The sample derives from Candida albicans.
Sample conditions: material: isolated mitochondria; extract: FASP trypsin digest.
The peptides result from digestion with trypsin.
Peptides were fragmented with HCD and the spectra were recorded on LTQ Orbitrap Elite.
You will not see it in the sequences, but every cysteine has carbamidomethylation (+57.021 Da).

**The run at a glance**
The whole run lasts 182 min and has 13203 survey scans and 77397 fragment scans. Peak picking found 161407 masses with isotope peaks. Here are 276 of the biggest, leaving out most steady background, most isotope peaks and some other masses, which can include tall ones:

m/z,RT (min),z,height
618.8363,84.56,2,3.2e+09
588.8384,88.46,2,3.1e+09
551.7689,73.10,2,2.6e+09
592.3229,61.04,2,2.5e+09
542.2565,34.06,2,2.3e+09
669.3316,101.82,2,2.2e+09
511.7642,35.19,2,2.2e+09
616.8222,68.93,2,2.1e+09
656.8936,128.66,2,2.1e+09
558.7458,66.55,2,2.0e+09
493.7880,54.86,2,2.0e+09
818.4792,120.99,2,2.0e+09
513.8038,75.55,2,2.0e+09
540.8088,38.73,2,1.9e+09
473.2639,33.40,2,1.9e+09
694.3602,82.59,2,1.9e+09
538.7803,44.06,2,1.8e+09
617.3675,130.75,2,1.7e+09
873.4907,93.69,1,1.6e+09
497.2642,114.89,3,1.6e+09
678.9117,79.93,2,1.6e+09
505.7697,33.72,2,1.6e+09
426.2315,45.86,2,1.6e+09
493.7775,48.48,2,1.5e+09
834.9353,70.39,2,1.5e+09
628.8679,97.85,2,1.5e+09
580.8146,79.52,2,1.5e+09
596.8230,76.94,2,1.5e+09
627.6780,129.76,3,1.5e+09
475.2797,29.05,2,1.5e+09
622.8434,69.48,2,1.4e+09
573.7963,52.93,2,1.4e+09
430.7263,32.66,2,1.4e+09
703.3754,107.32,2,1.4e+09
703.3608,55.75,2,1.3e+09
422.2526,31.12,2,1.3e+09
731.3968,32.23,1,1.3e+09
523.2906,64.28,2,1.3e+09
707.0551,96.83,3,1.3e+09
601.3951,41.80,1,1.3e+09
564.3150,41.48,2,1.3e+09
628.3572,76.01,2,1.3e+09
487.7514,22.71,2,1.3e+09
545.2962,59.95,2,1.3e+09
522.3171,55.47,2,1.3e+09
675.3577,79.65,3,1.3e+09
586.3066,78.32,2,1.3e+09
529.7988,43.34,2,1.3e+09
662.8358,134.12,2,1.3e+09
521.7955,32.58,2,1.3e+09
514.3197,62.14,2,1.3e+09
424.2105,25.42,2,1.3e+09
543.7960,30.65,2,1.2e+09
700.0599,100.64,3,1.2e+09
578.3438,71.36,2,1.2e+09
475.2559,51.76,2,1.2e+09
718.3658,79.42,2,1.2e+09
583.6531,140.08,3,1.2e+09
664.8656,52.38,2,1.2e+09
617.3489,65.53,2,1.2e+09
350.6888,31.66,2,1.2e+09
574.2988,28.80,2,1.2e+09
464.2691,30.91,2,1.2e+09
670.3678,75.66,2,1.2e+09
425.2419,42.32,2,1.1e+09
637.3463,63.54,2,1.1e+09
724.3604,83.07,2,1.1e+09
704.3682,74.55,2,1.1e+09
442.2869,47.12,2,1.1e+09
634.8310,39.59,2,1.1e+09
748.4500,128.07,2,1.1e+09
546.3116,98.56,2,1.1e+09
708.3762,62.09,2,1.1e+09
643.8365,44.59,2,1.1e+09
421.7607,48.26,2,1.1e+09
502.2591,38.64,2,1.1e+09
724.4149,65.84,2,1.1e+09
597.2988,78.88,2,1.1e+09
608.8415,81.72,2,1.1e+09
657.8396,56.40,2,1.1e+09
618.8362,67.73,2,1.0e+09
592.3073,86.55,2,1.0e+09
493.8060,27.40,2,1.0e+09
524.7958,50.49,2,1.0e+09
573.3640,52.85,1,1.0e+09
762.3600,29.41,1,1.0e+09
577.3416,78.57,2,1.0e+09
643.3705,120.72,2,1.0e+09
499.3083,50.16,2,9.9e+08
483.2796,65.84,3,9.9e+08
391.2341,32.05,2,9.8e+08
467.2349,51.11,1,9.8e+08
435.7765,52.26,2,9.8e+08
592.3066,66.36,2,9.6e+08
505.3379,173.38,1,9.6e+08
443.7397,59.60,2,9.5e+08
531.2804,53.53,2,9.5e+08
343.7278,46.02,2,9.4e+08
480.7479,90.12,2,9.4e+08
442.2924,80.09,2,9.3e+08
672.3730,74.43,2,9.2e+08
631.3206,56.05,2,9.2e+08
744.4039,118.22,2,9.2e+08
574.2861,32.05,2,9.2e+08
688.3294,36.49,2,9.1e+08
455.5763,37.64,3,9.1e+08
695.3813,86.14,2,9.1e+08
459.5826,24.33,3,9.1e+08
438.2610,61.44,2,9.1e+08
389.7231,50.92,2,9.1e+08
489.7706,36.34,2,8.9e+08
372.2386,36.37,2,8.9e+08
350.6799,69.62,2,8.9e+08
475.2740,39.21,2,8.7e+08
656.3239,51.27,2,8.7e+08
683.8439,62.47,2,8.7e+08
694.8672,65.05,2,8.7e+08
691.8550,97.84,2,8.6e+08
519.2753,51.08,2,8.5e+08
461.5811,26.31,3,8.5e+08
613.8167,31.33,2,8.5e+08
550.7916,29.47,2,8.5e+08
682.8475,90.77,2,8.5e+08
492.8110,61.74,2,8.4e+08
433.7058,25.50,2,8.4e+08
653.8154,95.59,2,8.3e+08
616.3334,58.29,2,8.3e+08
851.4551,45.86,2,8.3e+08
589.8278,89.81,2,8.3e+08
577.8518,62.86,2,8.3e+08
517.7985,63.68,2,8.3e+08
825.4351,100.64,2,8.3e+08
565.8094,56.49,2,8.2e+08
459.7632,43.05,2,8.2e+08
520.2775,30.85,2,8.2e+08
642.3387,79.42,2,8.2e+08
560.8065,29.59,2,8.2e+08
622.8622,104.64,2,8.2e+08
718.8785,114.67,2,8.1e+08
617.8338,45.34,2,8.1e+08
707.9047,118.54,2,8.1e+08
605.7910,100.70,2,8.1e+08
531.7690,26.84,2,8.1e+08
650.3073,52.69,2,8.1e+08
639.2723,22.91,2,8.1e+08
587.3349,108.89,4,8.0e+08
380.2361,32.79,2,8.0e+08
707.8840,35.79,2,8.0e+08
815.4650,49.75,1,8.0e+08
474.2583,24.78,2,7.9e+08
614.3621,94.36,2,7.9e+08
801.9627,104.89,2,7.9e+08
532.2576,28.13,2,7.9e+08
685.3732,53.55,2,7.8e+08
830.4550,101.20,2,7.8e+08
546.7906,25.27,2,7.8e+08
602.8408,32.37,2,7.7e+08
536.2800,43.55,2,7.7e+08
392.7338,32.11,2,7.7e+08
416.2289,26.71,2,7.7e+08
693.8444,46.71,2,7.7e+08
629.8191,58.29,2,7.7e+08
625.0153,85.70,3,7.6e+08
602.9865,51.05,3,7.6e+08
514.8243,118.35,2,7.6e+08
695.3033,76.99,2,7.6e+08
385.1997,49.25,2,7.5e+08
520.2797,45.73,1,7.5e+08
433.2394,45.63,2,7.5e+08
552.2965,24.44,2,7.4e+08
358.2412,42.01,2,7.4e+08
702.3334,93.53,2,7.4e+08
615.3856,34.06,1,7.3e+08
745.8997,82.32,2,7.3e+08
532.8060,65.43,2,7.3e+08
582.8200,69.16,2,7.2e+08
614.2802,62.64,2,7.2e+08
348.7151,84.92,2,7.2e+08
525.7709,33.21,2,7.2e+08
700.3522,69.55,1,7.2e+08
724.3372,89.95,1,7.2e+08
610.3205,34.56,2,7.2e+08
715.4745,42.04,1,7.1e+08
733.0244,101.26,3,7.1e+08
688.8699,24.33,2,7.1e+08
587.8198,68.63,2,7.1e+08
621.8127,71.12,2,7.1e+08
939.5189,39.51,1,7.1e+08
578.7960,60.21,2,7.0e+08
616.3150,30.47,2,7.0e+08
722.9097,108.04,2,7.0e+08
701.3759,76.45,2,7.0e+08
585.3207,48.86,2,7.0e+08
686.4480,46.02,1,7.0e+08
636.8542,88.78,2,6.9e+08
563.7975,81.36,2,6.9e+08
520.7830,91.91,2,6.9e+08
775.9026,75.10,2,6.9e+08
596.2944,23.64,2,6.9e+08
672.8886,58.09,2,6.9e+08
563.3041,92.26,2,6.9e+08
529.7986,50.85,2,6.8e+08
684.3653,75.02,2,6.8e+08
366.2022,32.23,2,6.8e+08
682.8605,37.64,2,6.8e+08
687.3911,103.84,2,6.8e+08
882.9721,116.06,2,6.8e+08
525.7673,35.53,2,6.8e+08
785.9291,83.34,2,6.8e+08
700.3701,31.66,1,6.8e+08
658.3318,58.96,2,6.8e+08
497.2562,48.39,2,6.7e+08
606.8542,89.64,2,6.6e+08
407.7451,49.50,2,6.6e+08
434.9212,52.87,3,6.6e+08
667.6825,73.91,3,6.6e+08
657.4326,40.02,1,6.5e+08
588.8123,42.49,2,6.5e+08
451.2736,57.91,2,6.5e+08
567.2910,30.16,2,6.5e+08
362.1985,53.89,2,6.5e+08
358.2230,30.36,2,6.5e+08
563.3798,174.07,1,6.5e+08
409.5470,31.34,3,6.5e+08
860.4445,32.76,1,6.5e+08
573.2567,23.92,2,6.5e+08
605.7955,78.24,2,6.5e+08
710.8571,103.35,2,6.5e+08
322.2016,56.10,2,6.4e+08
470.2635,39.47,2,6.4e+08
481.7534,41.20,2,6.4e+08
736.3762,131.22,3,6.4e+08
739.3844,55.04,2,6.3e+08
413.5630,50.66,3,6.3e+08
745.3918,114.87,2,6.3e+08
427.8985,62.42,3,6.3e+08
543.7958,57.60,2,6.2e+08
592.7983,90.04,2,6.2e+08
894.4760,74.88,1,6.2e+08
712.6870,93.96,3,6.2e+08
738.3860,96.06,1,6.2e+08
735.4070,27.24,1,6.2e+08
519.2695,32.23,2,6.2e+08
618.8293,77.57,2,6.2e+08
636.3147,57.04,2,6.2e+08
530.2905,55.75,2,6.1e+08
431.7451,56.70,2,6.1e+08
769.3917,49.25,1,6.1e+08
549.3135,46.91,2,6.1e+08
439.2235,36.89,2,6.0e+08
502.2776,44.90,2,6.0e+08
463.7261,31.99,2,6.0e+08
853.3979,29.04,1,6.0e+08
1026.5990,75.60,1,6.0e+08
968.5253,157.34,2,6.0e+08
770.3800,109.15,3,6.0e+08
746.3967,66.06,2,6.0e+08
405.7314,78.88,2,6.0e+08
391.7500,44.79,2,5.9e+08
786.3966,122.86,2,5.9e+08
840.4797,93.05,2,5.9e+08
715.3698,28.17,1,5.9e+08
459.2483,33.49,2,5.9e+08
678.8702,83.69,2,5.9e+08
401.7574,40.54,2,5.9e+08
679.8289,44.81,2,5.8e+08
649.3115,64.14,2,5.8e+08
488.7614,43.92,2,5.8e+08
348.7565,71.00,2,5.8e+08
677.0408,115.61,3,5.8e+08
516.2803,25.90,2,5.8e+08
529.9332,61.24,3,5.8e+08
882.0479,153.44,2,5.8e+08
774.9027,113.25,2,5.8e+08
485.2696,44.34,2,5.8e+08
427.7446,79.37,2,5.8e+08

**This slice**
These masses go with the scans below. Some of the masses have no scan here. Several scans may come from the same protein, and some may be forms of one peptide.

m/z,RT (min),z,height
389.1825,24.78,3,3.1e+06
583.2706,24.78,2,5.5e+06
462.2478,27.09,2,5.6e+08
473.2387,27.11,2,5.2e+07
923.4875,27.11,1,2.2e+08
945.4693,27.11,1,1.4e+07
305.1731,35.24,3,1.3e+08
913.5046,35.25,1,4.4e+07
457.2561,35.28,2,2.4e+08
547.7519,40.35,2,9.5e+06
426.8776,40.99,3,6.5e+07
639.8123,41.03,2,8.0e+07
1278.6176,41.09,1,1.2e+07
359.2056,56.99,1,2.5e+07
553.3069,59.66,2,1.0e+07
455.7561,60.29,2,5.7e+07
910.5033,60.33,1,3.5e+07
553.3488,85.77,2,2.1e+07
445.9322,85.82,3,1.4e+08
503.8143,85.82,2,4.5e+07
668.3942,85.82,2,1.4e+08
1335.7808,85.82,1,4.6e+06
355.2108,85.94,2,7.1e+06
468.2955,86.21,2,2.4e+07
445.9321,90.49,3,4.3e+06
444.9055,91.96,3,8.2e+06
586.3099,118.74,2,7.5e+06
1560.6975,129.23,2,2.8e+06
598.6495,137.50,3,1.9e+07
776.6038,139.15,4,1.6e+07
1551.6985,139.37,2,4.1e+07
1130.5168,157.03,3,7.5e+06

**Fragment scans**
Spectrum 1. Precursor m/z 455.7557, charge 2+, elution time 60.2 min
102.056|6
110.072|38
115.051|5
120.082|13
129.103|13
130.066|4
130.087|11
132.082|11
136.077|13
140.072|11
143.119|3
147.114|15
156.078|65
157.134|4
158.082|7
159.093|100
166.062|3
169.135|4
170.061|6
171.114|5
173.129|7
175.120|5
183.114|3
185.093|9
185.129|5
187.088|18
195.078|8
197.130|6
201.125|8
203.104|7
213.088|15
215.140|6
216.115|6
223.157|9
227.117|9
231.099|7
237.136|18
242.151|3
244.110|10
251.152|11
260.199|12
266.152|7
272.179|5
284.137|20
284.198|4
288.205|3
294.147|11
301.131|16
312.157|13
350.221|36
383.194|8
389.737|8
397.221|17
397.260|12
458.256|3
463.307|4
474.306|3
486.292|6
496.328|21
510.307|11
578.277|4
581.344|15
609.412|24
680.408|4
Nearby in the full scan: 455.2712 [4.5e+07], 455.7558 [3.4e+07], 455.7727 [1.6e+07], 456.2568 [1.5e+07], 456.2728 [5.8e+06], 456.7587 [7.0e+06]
Peptide call: ETVALLGAH
Reliability: very high
Alternative assignments: nothing close
Interpreted peaks: 102.056 a1, 110.072 immonium H, 156.078 y1, 203.104 a2, 213.088 b2-H2O, 227.117 y2, 231.099 b2, 242.151 int. LGA, 284.137 y3, 284.198 int. VAL, 312.157 b3-H2O, 383.194 b4-H2O, 397.221 y4, 510.307 y5, 581.344 y6, 680.408 y7

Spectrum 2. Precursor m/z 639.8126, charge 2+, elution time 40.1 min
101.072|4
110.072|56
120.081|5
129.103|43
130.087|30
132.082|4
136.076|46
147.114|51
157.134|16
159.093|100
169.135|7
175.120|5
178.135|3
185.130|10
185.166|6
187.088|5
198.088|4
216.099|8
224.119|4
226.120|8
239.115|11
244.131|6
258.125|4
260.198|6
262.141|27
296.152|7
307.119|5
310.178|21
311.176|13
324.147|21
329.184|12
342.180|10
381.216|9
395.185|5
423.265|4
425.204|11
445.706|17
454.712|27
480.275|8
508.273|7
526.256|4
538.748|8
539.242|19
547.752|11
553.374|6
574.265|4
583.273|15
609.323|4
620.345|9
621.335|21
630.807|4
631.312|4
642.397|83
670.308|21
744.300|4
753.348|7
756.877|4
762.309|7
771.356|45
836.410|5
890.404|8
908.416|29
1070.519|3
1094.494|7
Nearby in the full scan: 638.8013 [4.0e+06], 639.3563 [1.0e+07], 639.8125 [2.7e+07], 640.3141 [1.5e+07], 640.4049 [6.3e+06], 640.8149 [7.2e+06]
Peptide call: LAWHTSGTYDK
Reliability: very high
Alternative assignments: nothing close
Interpreted peaks: 110.072 immonium H, 129.103 y1-H2O, 130.087 y1-NH3, 136.076 immonium Y, 147.114 y1, 157.134 a2, 159.093 immonium W, 185.130 b2, 239.115 int. HT, 244.131 y2-H2O, 258.125 int. AW, 262.141 y2, 296.152 int. WH-CO, 324.147 int. WH, 395.185 int. AWH, 425.204 y3, 445.706 y8-H2O^2, 454.712 y8^2, 480.275 a4, 508.273 b4, 526.256 y4, 538.748 y9-H2O^2, 539.242 y9-NH3^2, 547.752 y9^2, 574.265 y10-H2O^2, 583.273 y5, 609.323 b5, 630.807 precursor-H2O^2, 631.312 precursor-H2O^2 isotope, 670.308 y6, 753.348 y7-H2O, 771.356 y7, 836.410 b8-H2O, 890.404 y8-H2O, 908.416 y8, 1094.494 y9

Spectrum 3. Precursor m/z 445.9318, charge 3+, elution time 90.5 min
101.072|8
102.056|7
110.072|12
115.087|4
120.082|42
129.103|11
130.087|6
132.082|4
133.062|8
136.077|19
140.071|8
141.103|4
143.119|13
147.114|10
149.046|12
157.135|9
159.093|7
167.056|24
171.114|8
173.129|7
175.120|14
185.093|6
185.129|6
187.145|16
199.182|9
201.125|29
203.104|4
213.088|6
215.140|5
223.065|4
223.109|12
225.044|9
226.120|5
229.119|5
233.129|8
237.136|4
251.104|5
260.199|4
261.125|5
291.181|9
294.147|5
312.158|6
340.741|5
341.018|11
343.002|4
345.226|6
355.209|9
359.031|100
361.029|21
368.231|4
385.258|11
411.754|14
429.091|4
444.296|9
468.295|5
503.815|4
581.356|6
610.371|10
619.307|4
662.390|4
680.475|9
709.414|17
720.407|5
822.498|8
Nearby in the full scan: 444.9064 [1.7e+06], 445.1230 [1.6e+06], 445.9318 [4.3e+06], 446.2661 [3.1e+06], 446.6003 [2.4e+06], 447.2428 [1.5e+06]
Relative to scan 1, the neutral mass is about 425.28 Da heavier. Shifted by that mass: scan 1's y1 to 581.356 (y5 here), y3 to 709.414 (y7 here), y4 to 822.498 (y8 here).
Peptide call: ETVALLGAHVLGR
Reliability: very high
Alternative assignments: nothing close
Interpreted peaks: 102.056 a1, 110.072 immonium H, 175.120 y1, 203.104 a2, 213.088 b2-H2O, 291.181 y5^2, 312.158 b3-H2O, 345.226 y3, 355.209 y7^2, 411.754 y8^2, 444.296 y4, 468.295 y9^2, 503.815 y10^2, 581.356 y5, 709.414 y7, 822.498 y8

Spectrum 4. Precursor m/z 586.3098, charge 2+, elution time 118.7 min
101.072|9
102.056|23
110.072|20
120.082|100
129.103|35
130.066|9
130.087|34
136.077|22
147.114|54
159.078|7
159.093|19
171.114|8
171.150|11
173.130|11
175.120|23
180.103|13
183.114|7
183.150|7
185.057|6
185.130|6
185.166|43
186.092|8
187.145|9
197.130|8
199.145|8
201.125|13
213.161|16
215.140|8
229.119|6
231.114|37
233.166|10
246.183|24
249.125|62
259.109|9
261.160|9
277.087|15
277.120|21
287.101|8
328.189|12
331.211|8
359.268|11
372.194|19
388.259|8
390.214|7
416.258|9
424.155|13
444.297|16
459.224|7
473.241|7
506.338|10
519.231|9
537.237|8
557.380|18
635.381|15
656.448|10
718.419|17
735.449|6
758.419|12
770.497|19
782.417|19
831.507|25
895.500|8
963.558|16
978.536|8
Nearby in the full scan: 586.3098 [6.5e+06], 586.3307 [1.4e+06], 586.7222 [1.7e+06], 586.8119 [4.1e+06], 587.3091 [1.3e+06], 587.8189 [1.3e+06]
Peptide call: EFLM(ox)EFLVK
Reliability: very high
Alternative assignments: nothing close
Interpreted peaks: 102.056 a1, 120.082 immonium F, 129.103 y1-H2O, 130.087 y1-NH3, 147.114 y1, 185.166 int. LV-CO, 213.161 int. LV, 233.166 int. FL-CO, 246.183 y2, 249.125 a2, 259.109 b2-H2O, 261.160 int. FL, 277.087 int. M(ox)E, 277.120 b2, 359.268 y3, 372.194 b3-H2O, 424.155 int. M(ox)EF, 473.241 b4-CH4SO, 506.338 y4, 519.231 b4-H2O, 537.237 b4, 635.381 y5, 718.419 y6-CH4SO, 782.417 y6, 831.507 y7-CH4SO, 895.500 y7

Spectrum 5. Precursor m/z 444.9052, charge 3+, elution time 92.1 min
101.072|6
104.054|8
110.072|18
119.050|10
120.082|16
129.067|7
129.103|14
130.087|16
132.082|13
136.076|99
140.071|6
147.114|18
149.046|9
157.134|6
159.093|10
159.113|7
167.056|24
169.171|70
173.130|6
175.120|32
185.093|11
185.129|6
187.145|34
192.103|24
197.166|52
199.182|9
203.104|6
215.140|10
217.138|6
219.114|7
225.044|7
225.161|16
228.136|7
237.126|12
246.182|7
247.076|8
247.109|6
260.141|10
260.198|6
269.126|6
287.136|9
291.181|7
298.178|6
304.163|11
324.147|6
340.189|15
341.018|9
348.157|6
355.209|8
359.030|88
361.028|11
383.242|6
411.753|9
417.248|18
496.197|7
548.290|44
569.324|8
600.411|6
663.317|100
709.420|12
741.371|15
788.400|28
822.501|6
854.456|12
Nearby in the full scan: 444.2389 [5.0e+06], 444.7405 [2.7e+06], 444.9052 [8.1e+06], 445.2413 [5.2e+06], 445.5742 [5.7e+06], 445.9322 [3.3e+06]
Peptide call: YTTLLGDWHVK
Reliability: very high
Alternative assignments: nothing close
Interpreted peaks: 110.072 immonium H, 129.103 y1-H2O, 130.087 y1-NH3, 136.076 immonium Y, 147.114 y1, 159.093 immonium W, 237.126 a2, 246.182 y2, 247.109 b2-H2O, 348.157 b3-H2O, 383.242 y3, 496.197 int. GDWH, 569.324 y4, 741.371 y6, 854.456 y7

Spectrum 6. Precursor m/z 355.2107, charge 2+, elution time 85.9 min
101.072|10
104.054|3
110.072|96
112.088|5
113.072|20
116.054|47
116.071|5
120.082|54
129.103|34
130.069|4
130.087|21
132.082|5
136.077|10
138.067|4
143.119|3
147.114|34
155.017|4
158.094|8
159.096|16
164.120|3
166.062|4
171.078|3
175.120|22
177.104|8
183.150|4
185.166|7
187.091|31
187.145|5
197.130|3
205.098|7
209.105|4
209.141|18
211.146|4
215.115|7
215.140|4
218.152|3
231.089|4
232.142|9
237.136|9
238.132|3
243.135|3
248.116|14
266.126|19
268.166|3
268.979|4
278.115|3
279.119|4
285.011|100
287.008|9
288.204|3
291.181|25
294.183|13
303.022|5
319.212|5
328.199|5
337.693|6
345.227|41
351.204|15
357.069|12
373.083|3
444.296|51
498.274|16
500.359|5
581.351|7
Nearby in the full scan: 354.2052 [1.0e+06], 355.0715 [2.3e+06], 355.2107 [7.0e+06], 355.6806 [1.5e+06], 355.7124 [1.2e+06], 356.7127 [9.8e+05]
Compared with scan 3, this peptide measures about 626.37 Da lighter. Recurring here: scan 3's y1, y3, y4, y5 and y5^2.
Peptide call: GAHVLGR
Reliability: very high
Alternative assignments: nothing close
Interpreted peaks: 101.072 a2, 110.072 immonium H, 112.088 immonium R-NH3, 158.094 y1-NH3, 175.120 y1, 215.115 y2-NH3, 232.142 y2, 238.132 a3, 248.116 b3-H2O, 266.126 b3, 291.181 y5^2, 328.199 y3-NH3, 345.227 y3, 444.296 y4, 581.351 y5

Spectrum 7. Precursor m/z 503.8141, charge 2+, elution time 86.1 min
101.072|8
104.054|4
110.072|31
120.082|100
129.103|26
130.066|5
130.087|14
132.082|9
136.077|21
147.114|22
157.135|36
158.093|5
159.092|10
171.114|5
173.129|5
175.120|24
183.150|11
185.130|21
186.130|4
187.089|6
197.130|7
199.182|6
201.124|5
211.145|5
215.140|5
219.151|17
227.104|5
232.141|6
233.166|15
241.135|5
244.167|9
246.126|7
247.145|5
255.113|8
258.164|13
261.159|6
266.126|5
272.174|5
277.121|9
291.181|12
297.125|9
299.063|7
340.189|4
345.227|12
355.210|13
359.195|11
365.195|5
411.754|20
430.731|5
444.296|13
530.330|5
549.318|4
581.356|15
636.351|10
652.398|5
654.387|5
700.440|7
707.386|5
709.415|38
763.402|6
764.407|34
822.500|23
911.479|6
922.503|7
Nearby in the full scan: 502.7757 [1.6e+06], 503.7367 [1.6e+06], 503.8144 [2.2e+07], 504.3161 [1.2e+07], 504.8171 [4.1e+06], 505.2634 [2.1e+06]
Compared with scan 6, the neutral mass is about 297.21 Da heavier. The peaks in common include that scan's y1, y2, y3, y4, y5 and y5^2.
Peptide call: ALLGAHVLGR
Reliability: very high
Alternative assignments: nothing close
Interpreted peaks: 110.072 immonium H, 157.135 a2, 158.093 y1-NH3, 175.120 y1, 185.130 b2, 232.141 y2, 266.126 int. GAH, 291.181 y5^2, 345.227 y3, 355.210 y7^2, 365.195 int. GAHV, 411.754 y8^2, 444.296 y4, 581.356 y5, 652.398 y6, 709.415 y7, 822.500 y8

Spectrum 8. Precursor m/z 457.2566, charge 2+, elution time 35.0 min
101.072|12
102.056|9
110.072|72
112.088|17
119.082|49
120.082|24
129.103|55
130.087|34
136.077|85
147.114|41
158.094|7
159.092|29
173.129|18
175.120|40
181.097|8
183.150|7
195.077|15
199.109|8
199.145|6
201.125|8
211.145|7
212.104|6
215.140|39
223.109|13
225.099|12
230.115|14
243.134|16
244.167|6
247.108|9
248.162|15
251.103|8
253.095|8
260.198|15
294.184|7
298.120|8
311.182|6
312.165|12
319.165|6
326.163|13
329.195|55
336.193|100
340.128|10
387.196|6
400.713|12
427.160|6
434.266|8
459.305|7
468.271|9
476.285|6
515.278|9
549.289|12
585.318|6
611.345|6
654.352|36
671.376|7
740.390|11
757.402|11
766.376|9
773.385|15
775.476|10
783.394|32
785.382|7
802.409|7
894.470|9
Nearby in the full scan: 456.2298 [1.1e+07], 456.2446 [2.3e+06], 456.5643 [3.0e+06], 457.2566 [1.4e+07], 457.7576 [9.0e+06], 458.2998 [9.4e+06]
Peptide call: IEWRPGR
Reliability: high
Alternative assignments: nothing close
Interpreted peaks: 102.056 immonium E, 112.088 immonium R-NH3, 158.094 y1-NH3, 159.092 immonium W, 175.120 y1, 215.140 a2, 243.134 b2, 311.182 y3-H2O, 312.165 y3-NH3, 329.195 y3, 336.193 y5^2, 400.713 y6^2, 468.271 y4-NH3, 585.318 b4, 654.352 y5-NH3, 671.376 y5, 783.394 y6-NH3

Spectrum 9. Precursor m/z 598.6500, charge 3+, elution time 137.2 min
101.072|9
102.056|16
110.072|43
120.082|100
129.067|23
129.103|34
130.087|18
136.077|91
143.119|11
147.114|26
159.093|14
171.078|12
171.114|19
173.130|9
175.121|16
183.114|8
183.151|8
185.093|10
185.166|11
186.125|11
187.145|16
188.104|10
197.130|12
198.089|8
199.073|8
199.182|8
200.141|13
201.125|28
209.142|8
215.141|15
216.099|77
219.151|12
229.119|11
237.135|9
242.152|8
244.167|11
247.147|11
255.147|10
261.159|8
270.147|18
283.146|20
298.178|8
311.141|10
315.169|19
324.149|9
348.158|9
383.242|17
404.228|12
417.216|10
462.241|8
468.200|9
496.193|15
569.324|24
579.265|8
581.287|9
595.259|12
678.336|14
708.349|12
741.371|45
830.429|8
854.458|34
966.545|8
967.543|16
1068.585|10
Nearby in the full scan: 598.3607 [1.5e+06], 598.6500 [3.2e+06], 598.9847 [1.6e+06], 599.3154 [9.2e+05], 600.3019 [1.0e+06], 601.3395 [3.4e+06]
Compared with scan 5, the neutral mass is about 461.23 Da heavier. Recurring here: that scan's y1, y3, y4, y6 and y7.
Peptide call: TNVFYTTLLGDWHVK
Reliability: very high
Alternative assignments: nothing close
Interpreted peaks: 110.072 immonium H, 120.082 immonium F, 129.103 y1-H2O, 130.087 y1-NH3, 136.077 immonium Y, 143.119 int. LG-CO, 147.114 y1, 159.093 immonium W, 171.114 int. LG, 187.145 int. TL-CO, 188.104 a2, 197.130 int. TL-H2O, 198.089 b2-H2O, 199.073 b2-NH3, 209.142 int. HV-CO, 215.141 int. TL, 216.099 b2, 219.151 int. VF-CO, 237.135 int. HV, 247.147 int. VF, 283.146 int. FY-CO, 311.141 int. FY, 315.169 b3, 324.149 int. WH, 383.242 y3, 462.241 b4, 569.324 y4, 741.371 y6, 854.458 y7, 967.543 y8, 1068.585 y9

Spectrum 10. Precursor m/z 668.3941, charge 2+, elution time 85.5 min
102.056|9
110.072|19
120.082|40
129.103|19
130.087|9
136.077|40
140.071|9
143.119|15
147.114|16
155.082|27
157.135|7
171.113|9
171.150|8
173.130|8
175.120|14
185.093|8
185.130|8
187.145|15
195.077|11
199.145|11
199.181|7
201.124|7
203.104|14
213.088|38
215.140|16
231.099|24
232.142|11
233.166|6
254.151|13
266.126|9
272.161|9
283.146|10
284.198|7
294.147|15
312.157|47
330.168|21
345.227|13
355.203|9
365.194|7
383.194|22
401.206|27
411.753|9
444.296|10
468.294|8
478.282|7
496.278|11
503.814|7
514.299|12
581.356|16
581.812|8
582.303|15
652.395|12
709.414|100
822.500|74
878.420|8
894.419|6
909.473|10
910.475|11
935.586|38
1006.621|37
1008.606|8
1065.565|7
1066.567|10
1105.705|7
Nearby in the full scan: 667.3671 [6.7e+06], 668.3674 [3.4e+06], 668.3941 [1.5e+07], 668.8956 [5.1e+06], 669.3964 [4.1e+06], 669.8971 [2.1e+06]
Same neutral mass as scan 3, in a different charge state, but 5 min earlier. The peaks in common include that scan's y3, y4, y5, y7, y8, y8^2, y9^2 and y10^2.
Peptide call: ETVALLGAHVLGR
Reliability: very high
Alternative assignments: nothing close
Interpreted peaks: 102.056 a1, 110.072 immonium H, 143.119 int. VA-CO, 157.135 int. AL-CO, 171.113 int. VA, 173.130 int. TV-CO, 175.120 y1, 185.130 int. AL, 201.124 int. TV, 203.104 a2, 213.088 b2-H2O, 231.099 b2, 232.142 y2, 254.151 int. TVA-H2O, 266.126 int. GAH, 272.161 int. TVA, 284.198 int. VAL, 312.157 b3-H2O, 330.168 b3, 345.227 y3, 365.194 int. GAHV, 383.194 b4-H2O, 401.206 b4, 411.753 y8^2, 444.296 y4, 468.294 y9^2, 503.814 y10^2, 581.356 y5, 652.395 y6, 709.414 y7, 822.500 y8, 935.586 y9, 1006.621 y10

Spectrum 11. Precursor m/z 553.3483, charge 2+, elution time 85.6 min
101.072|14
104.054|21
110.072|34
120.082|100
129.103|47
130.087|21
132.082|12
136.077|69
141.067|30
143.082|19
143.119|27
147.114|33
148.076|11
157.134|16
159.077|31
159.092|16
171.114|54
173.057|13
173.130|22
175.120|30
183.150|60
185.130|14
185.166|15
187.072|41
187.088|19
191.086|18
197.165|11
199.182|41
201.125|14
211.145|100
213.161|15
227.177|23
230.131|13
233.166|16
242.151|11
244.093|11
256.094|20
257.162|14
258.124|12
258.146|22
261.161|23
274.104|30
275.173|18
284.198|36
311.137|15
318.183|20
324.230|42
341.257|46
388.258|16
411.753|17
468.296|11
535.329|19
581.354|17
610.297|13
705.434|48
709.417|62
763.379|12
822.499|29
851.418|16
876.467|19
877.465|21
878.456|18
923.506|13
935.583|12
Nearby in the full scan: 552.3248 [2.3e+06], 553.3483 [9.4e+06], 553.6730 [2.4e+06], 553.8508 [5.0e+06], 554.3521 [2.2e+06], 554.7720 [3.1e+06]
Against scan 7, this peptide measures about 99.07 Da heavier. The peaks in common include scan 7's y1, y5, y7, y8 and y8^2. Shifted by that mass: that scan's b2 to 284.198 (b3 here).
Peptide call: VALLGAHVLGR
Reliability: very high
Alternative assignments: nothing close
Interpreted peaks: 110.072 immonium H, 143.119 a2, 171.114 b2, 175.120 y1, 242.151 int. LGA, 284.198 b3, 318.183 y6-NH3^2, 411.753 y8^2, 468.296 y9^2, 581.354 y5, 709.417 y7, 822.499 y8, 935.583 y9

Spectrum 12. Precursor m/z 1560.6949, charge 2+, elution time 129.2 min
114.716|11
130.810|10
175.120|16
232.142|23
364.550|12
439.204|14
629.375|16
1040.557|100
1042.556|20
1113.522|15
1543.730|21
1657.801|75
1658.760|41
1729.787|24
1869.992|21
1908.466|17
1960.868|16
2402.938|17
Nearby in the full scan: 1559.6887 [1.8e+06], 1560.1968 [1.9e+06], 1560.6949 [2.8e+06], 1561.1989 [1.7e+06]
Peptide call: SDNSGGSYGGTM(ox)IFAPEEFDPENAGLQVGR picked at isotope +2
Reliability: low
Alternative assignments: SDN(deam)SGGSYGGTM(ox)IFAPEEFDPENAGLQVGR picked at isotope +1 [very low]
A deamidated peptide is hard to tell from a heavier isotope of the unmodified one.
Interpreted peaks, assuming the first: 175.120 y1, 232.142 y2, 629.375 y6, 1040.557 y10, 1543.730 y14-NH3, 1657.801 y15

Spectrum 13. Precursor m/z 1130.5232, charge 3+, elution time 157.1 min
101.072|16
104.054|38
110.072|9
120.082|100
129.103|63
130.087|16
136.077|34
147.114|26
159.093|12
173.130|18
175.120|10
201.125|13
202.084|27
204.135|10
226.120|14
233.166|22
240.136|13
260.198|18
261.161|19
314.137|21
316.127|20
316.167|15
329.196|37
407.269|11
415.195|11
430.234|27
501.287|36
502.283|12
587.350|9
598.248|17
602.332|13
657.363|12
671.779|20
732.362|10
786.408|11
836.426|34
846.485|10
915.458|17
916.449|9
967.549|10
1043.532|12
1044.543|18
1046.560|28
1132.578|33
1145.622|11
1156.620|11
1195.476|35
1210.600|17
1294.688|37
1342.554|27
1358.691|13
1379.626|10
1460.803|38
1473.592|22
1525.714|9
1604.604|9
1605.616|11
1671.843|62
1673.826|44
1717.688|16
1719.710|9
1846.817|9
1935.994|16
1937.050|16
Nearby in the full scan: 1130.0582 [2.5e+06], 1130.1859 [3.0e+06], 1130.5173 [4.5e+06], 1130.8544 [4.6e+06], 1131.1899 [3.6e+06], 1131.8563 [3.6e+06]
Peptide call: KQYEDDETGEFMMLPTDMALKEESYFLK picked at isotope +1
Reliability: very high
Alternative assignments: nothing close
Interpreted peaks: 101.072 immonium Q, 104.054 immonium M, 120.082 immonium F, 129.103 y1-H2O, 130.087 y1-NH3, 136.077 immonium Y, 147.114 y1, 204.135 y3^2, 233.166 int. FL-CO, 240.136 b2-NH3, 260.198 y2, 261.161 int. FL, 314.137 int. PTD, 407.269 y3, 598.248 b10^2, 657.363 y5, 671.779 b11^2, 786.408 y6, 836.426 y14^2, 915.458 y7, 1043.532 y8, 1044.543 y8 isotope, 1156.620 y9, 1195.476 b10, 1342.554 b11, 1358.691 y11, 1473.592 b12, 1604.604 b13, 1605.616 b13 isotope, 1671.843 y14, 1717.688 b14

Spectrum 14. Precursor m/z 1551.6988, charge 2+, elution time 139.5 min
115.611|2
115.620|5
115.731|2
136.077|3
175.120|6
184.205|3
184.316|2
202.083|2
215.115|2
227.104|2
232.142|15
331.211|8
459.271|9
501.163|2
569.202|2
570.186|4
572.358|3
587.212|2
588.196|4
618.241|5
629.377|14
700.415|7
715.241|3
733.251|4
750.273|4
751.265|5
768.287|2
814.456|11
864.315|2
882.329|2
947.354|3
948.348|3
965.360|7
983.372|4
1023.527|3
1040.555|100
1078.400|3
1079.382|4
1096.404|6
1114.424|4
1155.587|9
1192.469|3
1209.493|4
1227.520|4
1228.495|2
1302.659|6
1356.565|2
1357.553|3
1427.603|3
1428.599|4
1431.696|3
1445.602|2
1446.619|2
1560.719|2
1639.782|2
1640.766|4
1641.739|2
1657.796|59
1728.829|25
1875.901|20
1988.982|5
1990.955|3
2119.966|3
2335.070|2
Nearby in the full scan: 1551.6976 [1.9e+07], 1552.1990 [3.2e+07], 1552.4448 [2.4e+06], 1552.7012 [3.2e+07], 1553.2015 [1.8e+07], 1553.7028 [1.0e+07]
Peptide call: SDNSGGSYGGTMIFAPEEFDPENAGLQVGR
Reliability: very high
Alternative assignments: nothing close
Interpreted peaks: 136.077 immonium Y, 175.120 y1, 202.083 int. NS, 215.115 y2-NH3, 227.104 int. PE, 232.142 y2, 331.211 y3, 459.271 y4, 501.163 b6-NH3, 572.358 y5, 587.212 b7-H2O, 588.196 b7-NH3, 618.241 int. PEEFD, 629.377 y6, 700.415 y7, 750.273 b8-H2O, 751.265 b8-NH3, 768.287 b8, 814.456 y8, 864.315 b10-H2O, 882.329 b10, 965.360 b11-H2O, 983.372 b11, 1023.527 y10-NH3, 1040.555 y10, 1096.404 b12-H2O, 1114.424 b12, 1155.587 y11, 1209.493 b13-H2O, 1302.659 y12, 1356.565 b14-H2O, 1357.553 b14-NH3, 1427.603 b15-H2O, 1428.599 b15-H2O isotope, 1431.696 y13, 1445.602 b15, 1639.782 y15-H2O, 1640.766 y15-NH3, 1657.796 y15, 1728.829 y16, 1875.901 y17, 1988.982 y18

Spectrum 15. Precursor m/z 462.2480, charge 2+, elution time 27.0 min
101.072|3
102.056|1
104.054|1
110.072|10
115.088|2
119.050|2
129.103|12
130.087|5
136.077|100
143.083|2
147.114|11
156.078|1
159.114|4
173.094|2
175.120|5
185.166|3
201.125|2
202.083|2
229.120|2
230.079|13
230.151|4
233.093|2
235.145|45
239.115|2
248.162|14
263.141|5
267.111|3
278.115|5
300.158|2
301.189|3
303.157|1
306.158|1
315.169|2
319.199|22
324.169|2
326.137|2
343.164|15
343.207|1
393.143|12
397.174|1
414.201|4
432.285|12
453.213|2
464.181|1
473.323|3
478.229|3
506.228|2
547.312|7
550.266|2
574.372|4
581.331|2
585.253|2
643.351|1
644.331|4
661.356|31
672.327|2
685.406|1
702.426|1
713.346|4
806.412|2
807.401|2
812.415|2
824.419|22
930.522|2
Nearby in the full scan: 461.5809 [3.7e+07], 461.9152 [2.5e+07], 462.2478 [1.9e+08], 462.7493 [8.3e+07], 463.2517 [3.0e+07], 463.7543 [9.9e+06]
Peptide call: VYNDIATK
Reliability: very high
Alternative assignments: nothing close
Interpreted peaks: 129.103 y1-H2O, 130.087 y1-NH3, 136.077 immonium Y, 147.114 y1, 173.094 int. AT, 201.125 int. DI-CO, 202.083 int. ND-CO, 229.120 int. DI, 230.079 int. ND, 230.151 y2-H2O, 235.145 a2, 248.162 y2, 263.141 b2, 278.115 int. YN, 300.158 int. DIA, 301.189 y3-H2O, 319.199 y3, 343.164 int. NDI, 393.143 int. YND, 414.201 int. NDIA, 432.285 y4, 506.228 int. YNDI, 547.312 y5, 643.351 y6-H2O, 644.331 y6-NH3, 661.356 y6, 806.412 y7-H2O, 807.401 y7-NH3, 824.419 y7

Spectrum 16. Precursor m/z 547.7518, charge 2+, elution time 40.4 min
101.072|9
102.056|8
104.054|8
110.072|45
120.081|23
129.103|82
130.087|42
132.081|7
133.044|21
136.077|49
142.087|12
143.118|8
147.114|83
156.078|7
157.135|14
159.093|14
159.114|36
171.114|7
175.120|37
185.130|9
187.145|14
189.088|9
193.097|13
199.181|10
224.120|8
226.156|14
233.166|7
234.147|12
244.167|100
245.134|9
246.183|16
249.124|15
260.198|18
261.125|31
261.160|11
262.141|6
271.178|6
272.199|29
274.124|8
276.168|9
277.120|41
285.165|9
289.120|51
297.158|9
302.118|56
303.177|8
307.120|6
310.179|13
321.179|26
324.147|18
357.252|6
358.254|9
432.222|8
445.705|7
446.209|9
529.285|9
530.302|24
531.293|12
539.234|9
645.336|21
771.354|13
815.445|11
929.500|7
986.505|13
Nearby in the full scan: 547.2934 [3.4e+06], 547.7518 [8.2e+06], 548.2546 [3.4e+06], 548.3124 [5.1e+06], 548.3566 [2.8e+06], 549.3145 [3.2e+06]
Peptide call: WHTSGTYDK
Reliability: very low
Alternative assignments: nothing close
Interpreted peaks: 110.072 immonium H, 129.103 y1-H2O, 130.087 y1-NH3, 136.077 immonium Y, 147.114 y1, 159.093 immonium W, 262.141 y2, 324.147 b2, 445.705 y8-H2O^2, 539.234 precursor-NH3^2, 771.354 y7

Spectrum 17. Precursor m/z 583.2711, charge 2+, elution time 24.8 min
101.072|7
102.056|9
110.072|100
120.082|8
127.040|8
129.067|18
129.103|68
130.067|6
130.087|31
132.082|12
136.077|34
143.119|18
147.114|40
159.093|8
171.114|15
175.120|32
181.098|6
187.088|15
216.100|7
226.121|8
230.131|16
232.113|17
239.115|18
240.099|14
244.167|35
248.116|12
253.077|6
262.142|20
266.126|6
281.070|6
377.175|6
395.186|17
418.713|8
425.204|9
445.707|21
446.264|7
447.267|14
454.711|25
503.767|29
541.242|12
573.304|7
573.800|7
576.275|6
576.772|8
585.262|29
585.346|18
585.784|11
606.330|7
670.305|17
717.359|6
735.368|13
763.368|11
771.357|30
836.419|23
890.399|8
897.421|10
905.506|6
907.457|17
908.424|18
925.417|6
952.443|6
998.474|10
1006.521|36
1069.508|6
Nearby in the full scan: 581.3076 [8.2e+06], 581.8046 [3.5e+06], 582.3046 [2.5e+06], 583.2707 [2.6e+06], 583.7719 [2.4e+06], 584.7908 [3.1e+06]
Compared with scan 2, this peptide measures about 113.08 Da lighter. Shared peaks include that scan's y1, y2, y3, y6, y7, y8 and y8^2. Shifted by that mass: scan 2's b4 to 395.186 (b3 here).
Peptide call: AWHTSGTYDK
Reliability: very high
Alternative assignments: nothing close
Interpreted peaks: 110.072 immonium H, 129.103 y1-H2O, 130.087 y1-NH3, 136.077 immonium Y, 147.114 y1, 159.093 immonium W, 230.131 a2, 262.142 y2, 377.175 b3-H2O, 395.186 b3, 425.204 y3, 445.707 y8-H2O^2, 454.711 y8^2, 670.305 y6, 771.357 y7, 890.399 y8-H2O, 908.424 y8

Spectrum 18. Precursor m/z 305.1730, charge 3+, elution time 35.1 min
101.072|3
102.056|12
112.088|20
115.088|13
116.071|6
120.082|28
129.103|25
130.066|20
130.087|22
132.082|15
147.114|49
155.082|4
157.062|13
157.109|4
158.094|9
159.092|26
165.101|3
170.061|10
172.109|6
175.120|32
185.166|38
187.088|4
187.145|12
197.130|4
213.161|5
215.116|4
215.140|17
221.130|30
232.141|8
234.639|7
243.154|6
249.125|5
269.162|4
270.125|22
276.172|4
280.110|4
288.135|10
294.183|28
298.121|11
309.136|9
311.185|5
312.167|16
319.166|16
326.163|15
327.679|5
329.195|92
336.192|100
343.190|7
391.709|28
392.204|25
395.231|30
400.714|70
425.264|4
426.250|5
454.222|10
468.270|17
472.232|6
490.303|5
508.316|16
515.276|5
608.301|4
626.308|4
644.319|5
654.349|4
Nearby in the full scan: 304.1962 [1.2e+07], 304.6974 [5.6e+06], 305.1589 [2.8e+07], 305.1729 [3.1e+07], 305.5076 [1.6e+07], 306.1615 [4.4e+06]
The same neutral mass as scan 8, at another charge and at about the same time. The peaks in common include that scan's y1, y3, y5^2 and y6^2.
Peptide call: IEWRPGR
Reliability: very high
Alternative assignments: nothing close
Interpreted peaks: 102.056 immonium E, 112.088 immonium R-NH3, 155.082 int. PG, 157.109 y1-H2O, 158.094 y1-NH3, 159.092 immonium W, 165.101 y3^2, 175.120 y1, 215.116 y2-NH3, 215.140 a2, 232.141 y2, 234.639 y4-NH3^2, 243.154 y4^2, 311.185 y3-H2O, 312.167 y3-NH3, 327.679 y5-NH3^2, 329.195 y3, 336.192 y5^2, 343.190 int. WR, 391.709 y6-H2O^2, 392.204 y6-NH3^2, 400.714 y6^2, 454.222 int. EWR-H2O, 468.270 y4-NH3, 472.232 int. EWR, 654.349 y5-NH3

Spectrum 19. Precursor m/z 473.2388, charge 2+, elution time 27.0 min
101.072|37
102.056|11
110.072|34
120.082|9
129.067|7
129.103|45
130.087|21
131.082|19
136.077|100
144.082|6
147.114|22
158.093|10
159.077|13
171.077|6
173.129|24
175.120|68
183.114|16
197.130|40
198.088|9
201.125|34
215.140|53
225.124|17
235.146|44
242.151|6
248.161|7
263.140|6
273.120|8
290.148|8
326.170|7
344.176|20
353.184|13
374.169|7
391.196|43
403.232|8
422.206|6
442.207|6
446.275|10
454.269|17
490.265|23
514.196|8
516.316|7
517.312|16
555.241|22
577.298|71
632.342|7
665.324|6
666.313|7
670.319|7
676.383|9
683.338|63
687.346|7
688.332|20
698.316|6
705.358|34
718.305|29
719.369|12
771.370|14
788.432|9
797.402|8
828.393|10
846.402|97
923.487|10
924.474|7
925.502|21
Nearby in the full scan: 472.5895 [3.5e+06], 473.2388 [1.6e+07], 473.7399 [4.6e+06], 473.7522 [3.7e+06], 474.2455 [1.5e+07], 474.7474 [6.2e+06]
Relative to scan 15, this peptide measures about 21.98 Da heavier. Recurring here: that scan's b2, y1 and y2. Moved by the same mass: scan 15's y6 to 683.338, y7 to 846.402.
Peptide call: VYNDIATK with a sodium ion in place of a proton (+21.982 Da); the site is not settled
Reliability: high
Alternative assignments: nothing close
Interpreted peaks: 129.103 y1-H2O, 130.087 y1-NH3, 136.077 immonium Y, 147.114 y1, 235.146 a2, 248.161 y2, 263.140 b2, 514.196 b4, 665.324 y6-H2O, 666.313 y6-NH3, 670.319 a6, 683.338 y6, 698.316 b6, 828.393 y7-H2O, 846.402 y7

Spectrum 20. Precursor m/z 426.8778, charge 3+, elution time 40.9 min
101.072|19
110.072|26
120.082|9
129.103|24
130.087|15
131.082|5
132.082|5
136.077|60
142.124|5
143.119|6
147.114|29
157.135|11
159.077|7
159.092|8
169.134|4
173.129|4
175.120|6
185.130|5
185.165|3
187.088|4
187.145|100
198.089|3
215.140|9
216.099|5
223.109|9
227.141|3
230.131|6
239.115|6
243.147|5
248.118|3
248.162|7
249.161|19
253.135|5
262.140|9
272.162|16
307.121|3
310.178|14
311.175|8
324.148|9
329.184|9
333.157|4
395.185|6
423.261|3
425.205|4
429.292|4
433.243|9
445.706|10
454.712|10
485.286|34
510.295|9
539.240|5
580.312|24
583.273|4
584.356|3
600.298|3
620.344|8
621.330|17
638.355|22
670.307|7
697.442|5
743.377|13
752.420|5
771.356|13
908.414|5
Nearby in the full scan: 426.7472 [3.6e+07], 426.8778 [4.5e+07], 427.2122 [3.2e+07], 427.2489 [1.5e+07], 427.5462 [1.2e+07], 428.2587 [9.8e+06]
The same neutral mass as scan 2, in a different charge state. Recurring here: that scan's y1, y2, y3, y5, y6, y7, y8 and y8^2.
Peptide call: LAWHTSGTYDK
Reliability: very high
Alternative assignments: nothing close
Interpreted peaks: 110.072 immonium H, 129.103 y1-H2O, 130.087 y1-NH3, 136.077 immonium Y, 147.114 y1, 157.135 a2, 159.092 immonium W, 185.130 b2, 262.140 y2, 395.185 int. AWH, 425.205 y3, 445.706 y8-H2O^2, 454.712 y8^2, 539.240 y9-NH3^2, 583.273 y5, 670.307 y6, 771.356 y7, 908.414 y8

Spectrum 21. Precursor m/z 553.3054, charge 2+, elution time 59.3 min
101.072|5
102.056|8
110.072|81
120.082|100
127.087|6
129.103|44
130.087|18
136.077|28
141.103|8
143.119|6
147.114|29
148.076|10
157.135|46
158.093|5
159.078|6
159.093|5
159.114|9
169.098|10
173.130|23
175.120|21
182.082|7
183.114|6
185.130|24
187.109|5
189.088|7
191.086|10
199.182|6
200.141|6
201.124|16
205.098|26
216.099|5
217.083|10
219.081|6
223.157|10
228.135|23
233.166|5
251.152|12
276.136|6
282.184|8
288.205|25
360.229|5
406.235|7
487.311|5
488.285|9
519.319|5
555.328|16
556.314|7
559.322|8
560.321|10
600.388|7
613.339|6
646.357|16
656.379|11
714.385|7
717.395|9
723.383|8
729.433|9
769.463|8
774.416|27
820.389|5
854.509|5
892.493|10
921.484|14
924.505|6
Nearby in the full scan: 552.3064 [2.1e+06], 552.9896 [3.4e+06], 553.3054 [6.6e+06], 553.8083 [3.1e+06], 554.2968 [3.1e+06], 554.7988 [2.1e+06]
Peptide call: ALFGASAGANVK
Reliability: very high
Alternative assignments: nothing close
Interpreted peaks: 120.082 immonium F, 129.103 y1-H2O, 130.087 y1-NH3, 147.114 y1, 157.135 a2, 185.130 b2, 216.099 int. GAS, 276.136 int. FGA, 360.229 y3, 488.285 y5, 559.322 y6, 646.357 y7, 717.395 y8, 774.416 y9, 921.484 y10

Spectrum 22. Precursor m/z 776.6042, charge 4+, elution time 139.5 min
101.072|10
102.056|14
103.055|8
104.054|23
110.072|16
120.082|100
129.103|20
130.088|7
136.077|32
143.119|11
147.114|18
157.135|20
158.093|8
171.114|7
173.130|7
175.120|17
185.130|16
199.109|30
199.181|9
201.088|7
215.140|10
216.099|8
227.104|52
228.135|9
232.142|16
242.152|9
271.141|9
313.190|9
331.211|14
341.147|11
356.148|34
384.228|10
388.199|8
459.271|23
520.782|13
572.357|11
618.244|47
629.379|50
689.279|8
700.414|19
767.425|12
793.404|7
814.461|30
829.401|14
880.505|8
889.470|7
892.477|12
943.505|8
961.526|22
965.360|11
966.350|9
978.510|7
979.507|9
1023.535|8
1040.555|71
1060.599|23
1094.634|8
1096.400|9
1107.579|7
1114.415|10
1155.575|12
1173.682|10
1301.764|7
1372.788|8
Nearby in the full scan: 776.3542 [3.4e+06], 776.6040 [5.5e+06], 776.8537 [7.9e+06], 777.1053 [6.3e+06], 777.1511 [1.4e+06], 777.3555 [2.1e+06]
Peptide call: SDNSGGSYGGTMIFAPEEFDPENAGLQVGR picked at isotope +1
Reliability: high
Alternative assignments: nothing close
Interpreted peaks: 101.072 immonium Q, 102.056 immonium E, 104.054 immonium M, 120.082 immonium F, 136.077 immonium Y, 143.119 int. GL-CO, 158.093 y1-NH3, 171.114 int. GL, 175.120 y1, 199.109 int. PE-CO, 216.099 int. GGT, 227.104 int. PE, 228.135 int. QV, 232.142 y2, 242.152 int. LQ, 331.211 y3, 341.147 int. PEN, 356.148 int. PEE, 459.271 y4, 520.782 y10^2, 572.357 y5, 618.244 int. PEEFD, 629.379 y6, 700.414 y7, 814.461 y8, 829.401 y15^2, 943.505 y9, 965.360 b11-H2O, 966.350 b11-NH3, 1023.535 y10-NH3, 1040.555 y10, 1096.400 b12-H2O, 1114.415 b12, 1155.575 y11

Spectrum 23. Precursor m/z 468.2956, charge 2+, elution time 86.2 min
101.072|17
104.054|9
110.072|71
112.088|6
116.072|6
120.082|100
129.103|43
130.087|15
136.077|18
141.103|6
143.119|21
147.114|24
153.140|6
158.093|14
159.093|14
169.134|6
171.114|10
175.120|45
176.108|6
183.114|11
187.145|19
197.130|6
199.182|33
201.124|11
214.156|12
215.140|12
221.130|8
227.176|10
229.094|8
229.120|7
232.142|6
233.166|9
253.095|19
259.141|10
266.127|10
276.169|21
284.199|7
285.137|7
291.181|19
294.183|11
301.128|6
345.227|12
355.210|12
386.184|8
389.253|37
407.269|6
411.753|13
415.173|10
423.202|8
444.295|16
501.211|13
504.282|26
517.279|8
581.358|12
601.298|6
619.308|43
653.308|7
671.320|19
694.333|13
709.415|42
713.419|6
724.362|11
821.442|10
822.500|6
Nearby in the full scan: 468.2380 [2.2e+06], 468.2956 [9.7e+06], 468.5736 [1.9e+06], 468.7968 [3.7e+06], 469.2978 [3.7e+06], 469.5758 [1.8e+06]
Relative to scan 7, the neutral mass is about 71.04 Da lighter. The peaks in common include that scan's y3, y4, y5, y5^2, y7, y7^2, y8 and y8^2.
Peptide call: LLGAHVLGR
Reliability: very high
Alternative assignments: nothing close
Interpreted peaks: 110.072 immonium H, 112.088 immonium R-NH3, 158.093 y1-NH3, 175.120 y1, 199.182 a2, 227.176 b2, 232.142 y2, 266.127 int. GAH, 284.199 b3, 291.181 y5^2, 345.227 y3, 355.210 y7^2, 411.753 y8^2, 444.295 y4, 581.358 y5, 709.415 y7, 822.500 y8

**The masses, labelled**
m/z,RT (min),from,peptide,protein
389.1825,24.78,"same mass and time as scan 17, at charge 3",AWHTSGTYDK,CCP1
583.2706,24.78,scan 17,AWHTSGTYDK,CCP1
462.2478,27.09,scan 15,VYNDIATK,CCP1
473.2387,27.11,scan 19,VYNDIATK with a sodium ion in place of a proton (+21.982 Da); the site is not settled,CCP1
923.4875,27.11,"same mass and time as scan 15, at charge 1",VYNDIATK,CCP1
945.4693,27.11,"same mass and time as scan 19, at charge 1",VYNDIATK with a sodium ion in place of a proton (+21.982 Da); the site is not settled,CCP1
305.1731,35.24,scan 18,IEWRPGR,CCP1
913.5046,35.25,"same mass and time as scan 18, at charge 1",IEWRPGR,CCP1
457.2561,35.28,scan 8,IEWRPGR,CCP1
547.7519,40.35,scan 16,WHTSGTYDK (only a guess),"CCP1, if the peptide is right"
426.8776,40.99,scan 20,LAWHTSGTYDK,CCP1
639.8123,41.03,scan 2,LAWHTSGTYDK,CCP1
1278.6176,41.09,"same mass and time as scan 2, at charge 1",LAWHTSGTYDK,CCP1
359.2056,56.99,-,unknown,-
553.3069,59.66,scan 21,ALFGASAGANVK,CCP1
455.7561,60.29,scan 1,ETVALLGAH,CCP1
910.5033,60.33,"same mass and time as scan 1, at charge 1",ETVALLGAH,CCP1
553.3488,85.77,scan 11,VALLGAHVLGR,CCP1
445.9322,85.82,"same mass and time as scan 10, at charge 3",ETVALLGAHVLGR,CCP1
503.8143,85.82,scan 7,ALLGAHVLGR,CCP1
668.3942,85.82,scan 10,ETVALLGAHVLGR,CCP1
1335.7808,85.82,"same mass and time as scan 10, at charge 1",ETVALLGAHVLGR,CCP1
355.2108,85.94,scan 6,GAHVLGR,CCP1
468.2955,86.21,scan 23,LLGAHVLGR,CCP1
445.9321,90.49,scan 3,ETVALLGAHVLGR,CCP1
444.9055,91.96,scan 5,YTTLLGDWHVK,CCP1
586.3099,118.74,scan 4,EFLM(ox)EFLVK,CCP1
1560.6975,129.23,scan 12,SDNSGGSYGGTM(ox)IFAPEEFDPENAGLQVGR picked at isotope +2 (only a guess),"CCP1, if the peptide is right"
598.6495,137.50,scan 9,TNVFYTTLLGDWHVK,CCP1
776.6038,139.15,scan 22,SDNSGGSYGGTMIFAPEEFDPENAGLQVGR picked at isotope +1,CCP1
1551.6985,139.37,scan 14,SDNSGGSYGGTMIFAPEEFDPENAGLQVGR,CCP1
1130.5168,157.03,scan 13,KQYEDDETGEFMMLPTDMALKEESYFLK picked at isotope +1,CCP1

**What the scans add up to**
- Scans 1, 2, 3, 4, 5, 6, 7, 8, 9, 10, 11, 13, 14, 15, 17, 18, 19, 20, 21, 22 and 23: 16 peptides of Cytochrome c peroxidase, mitochondrial (CCP1, Q5AEN1). These scans cover residues 66-77, 93-100, 120-169, 195-201, 239-251, 271-285 and 291-318 of its 366 residues. Scans 12 and 16 may belong here too.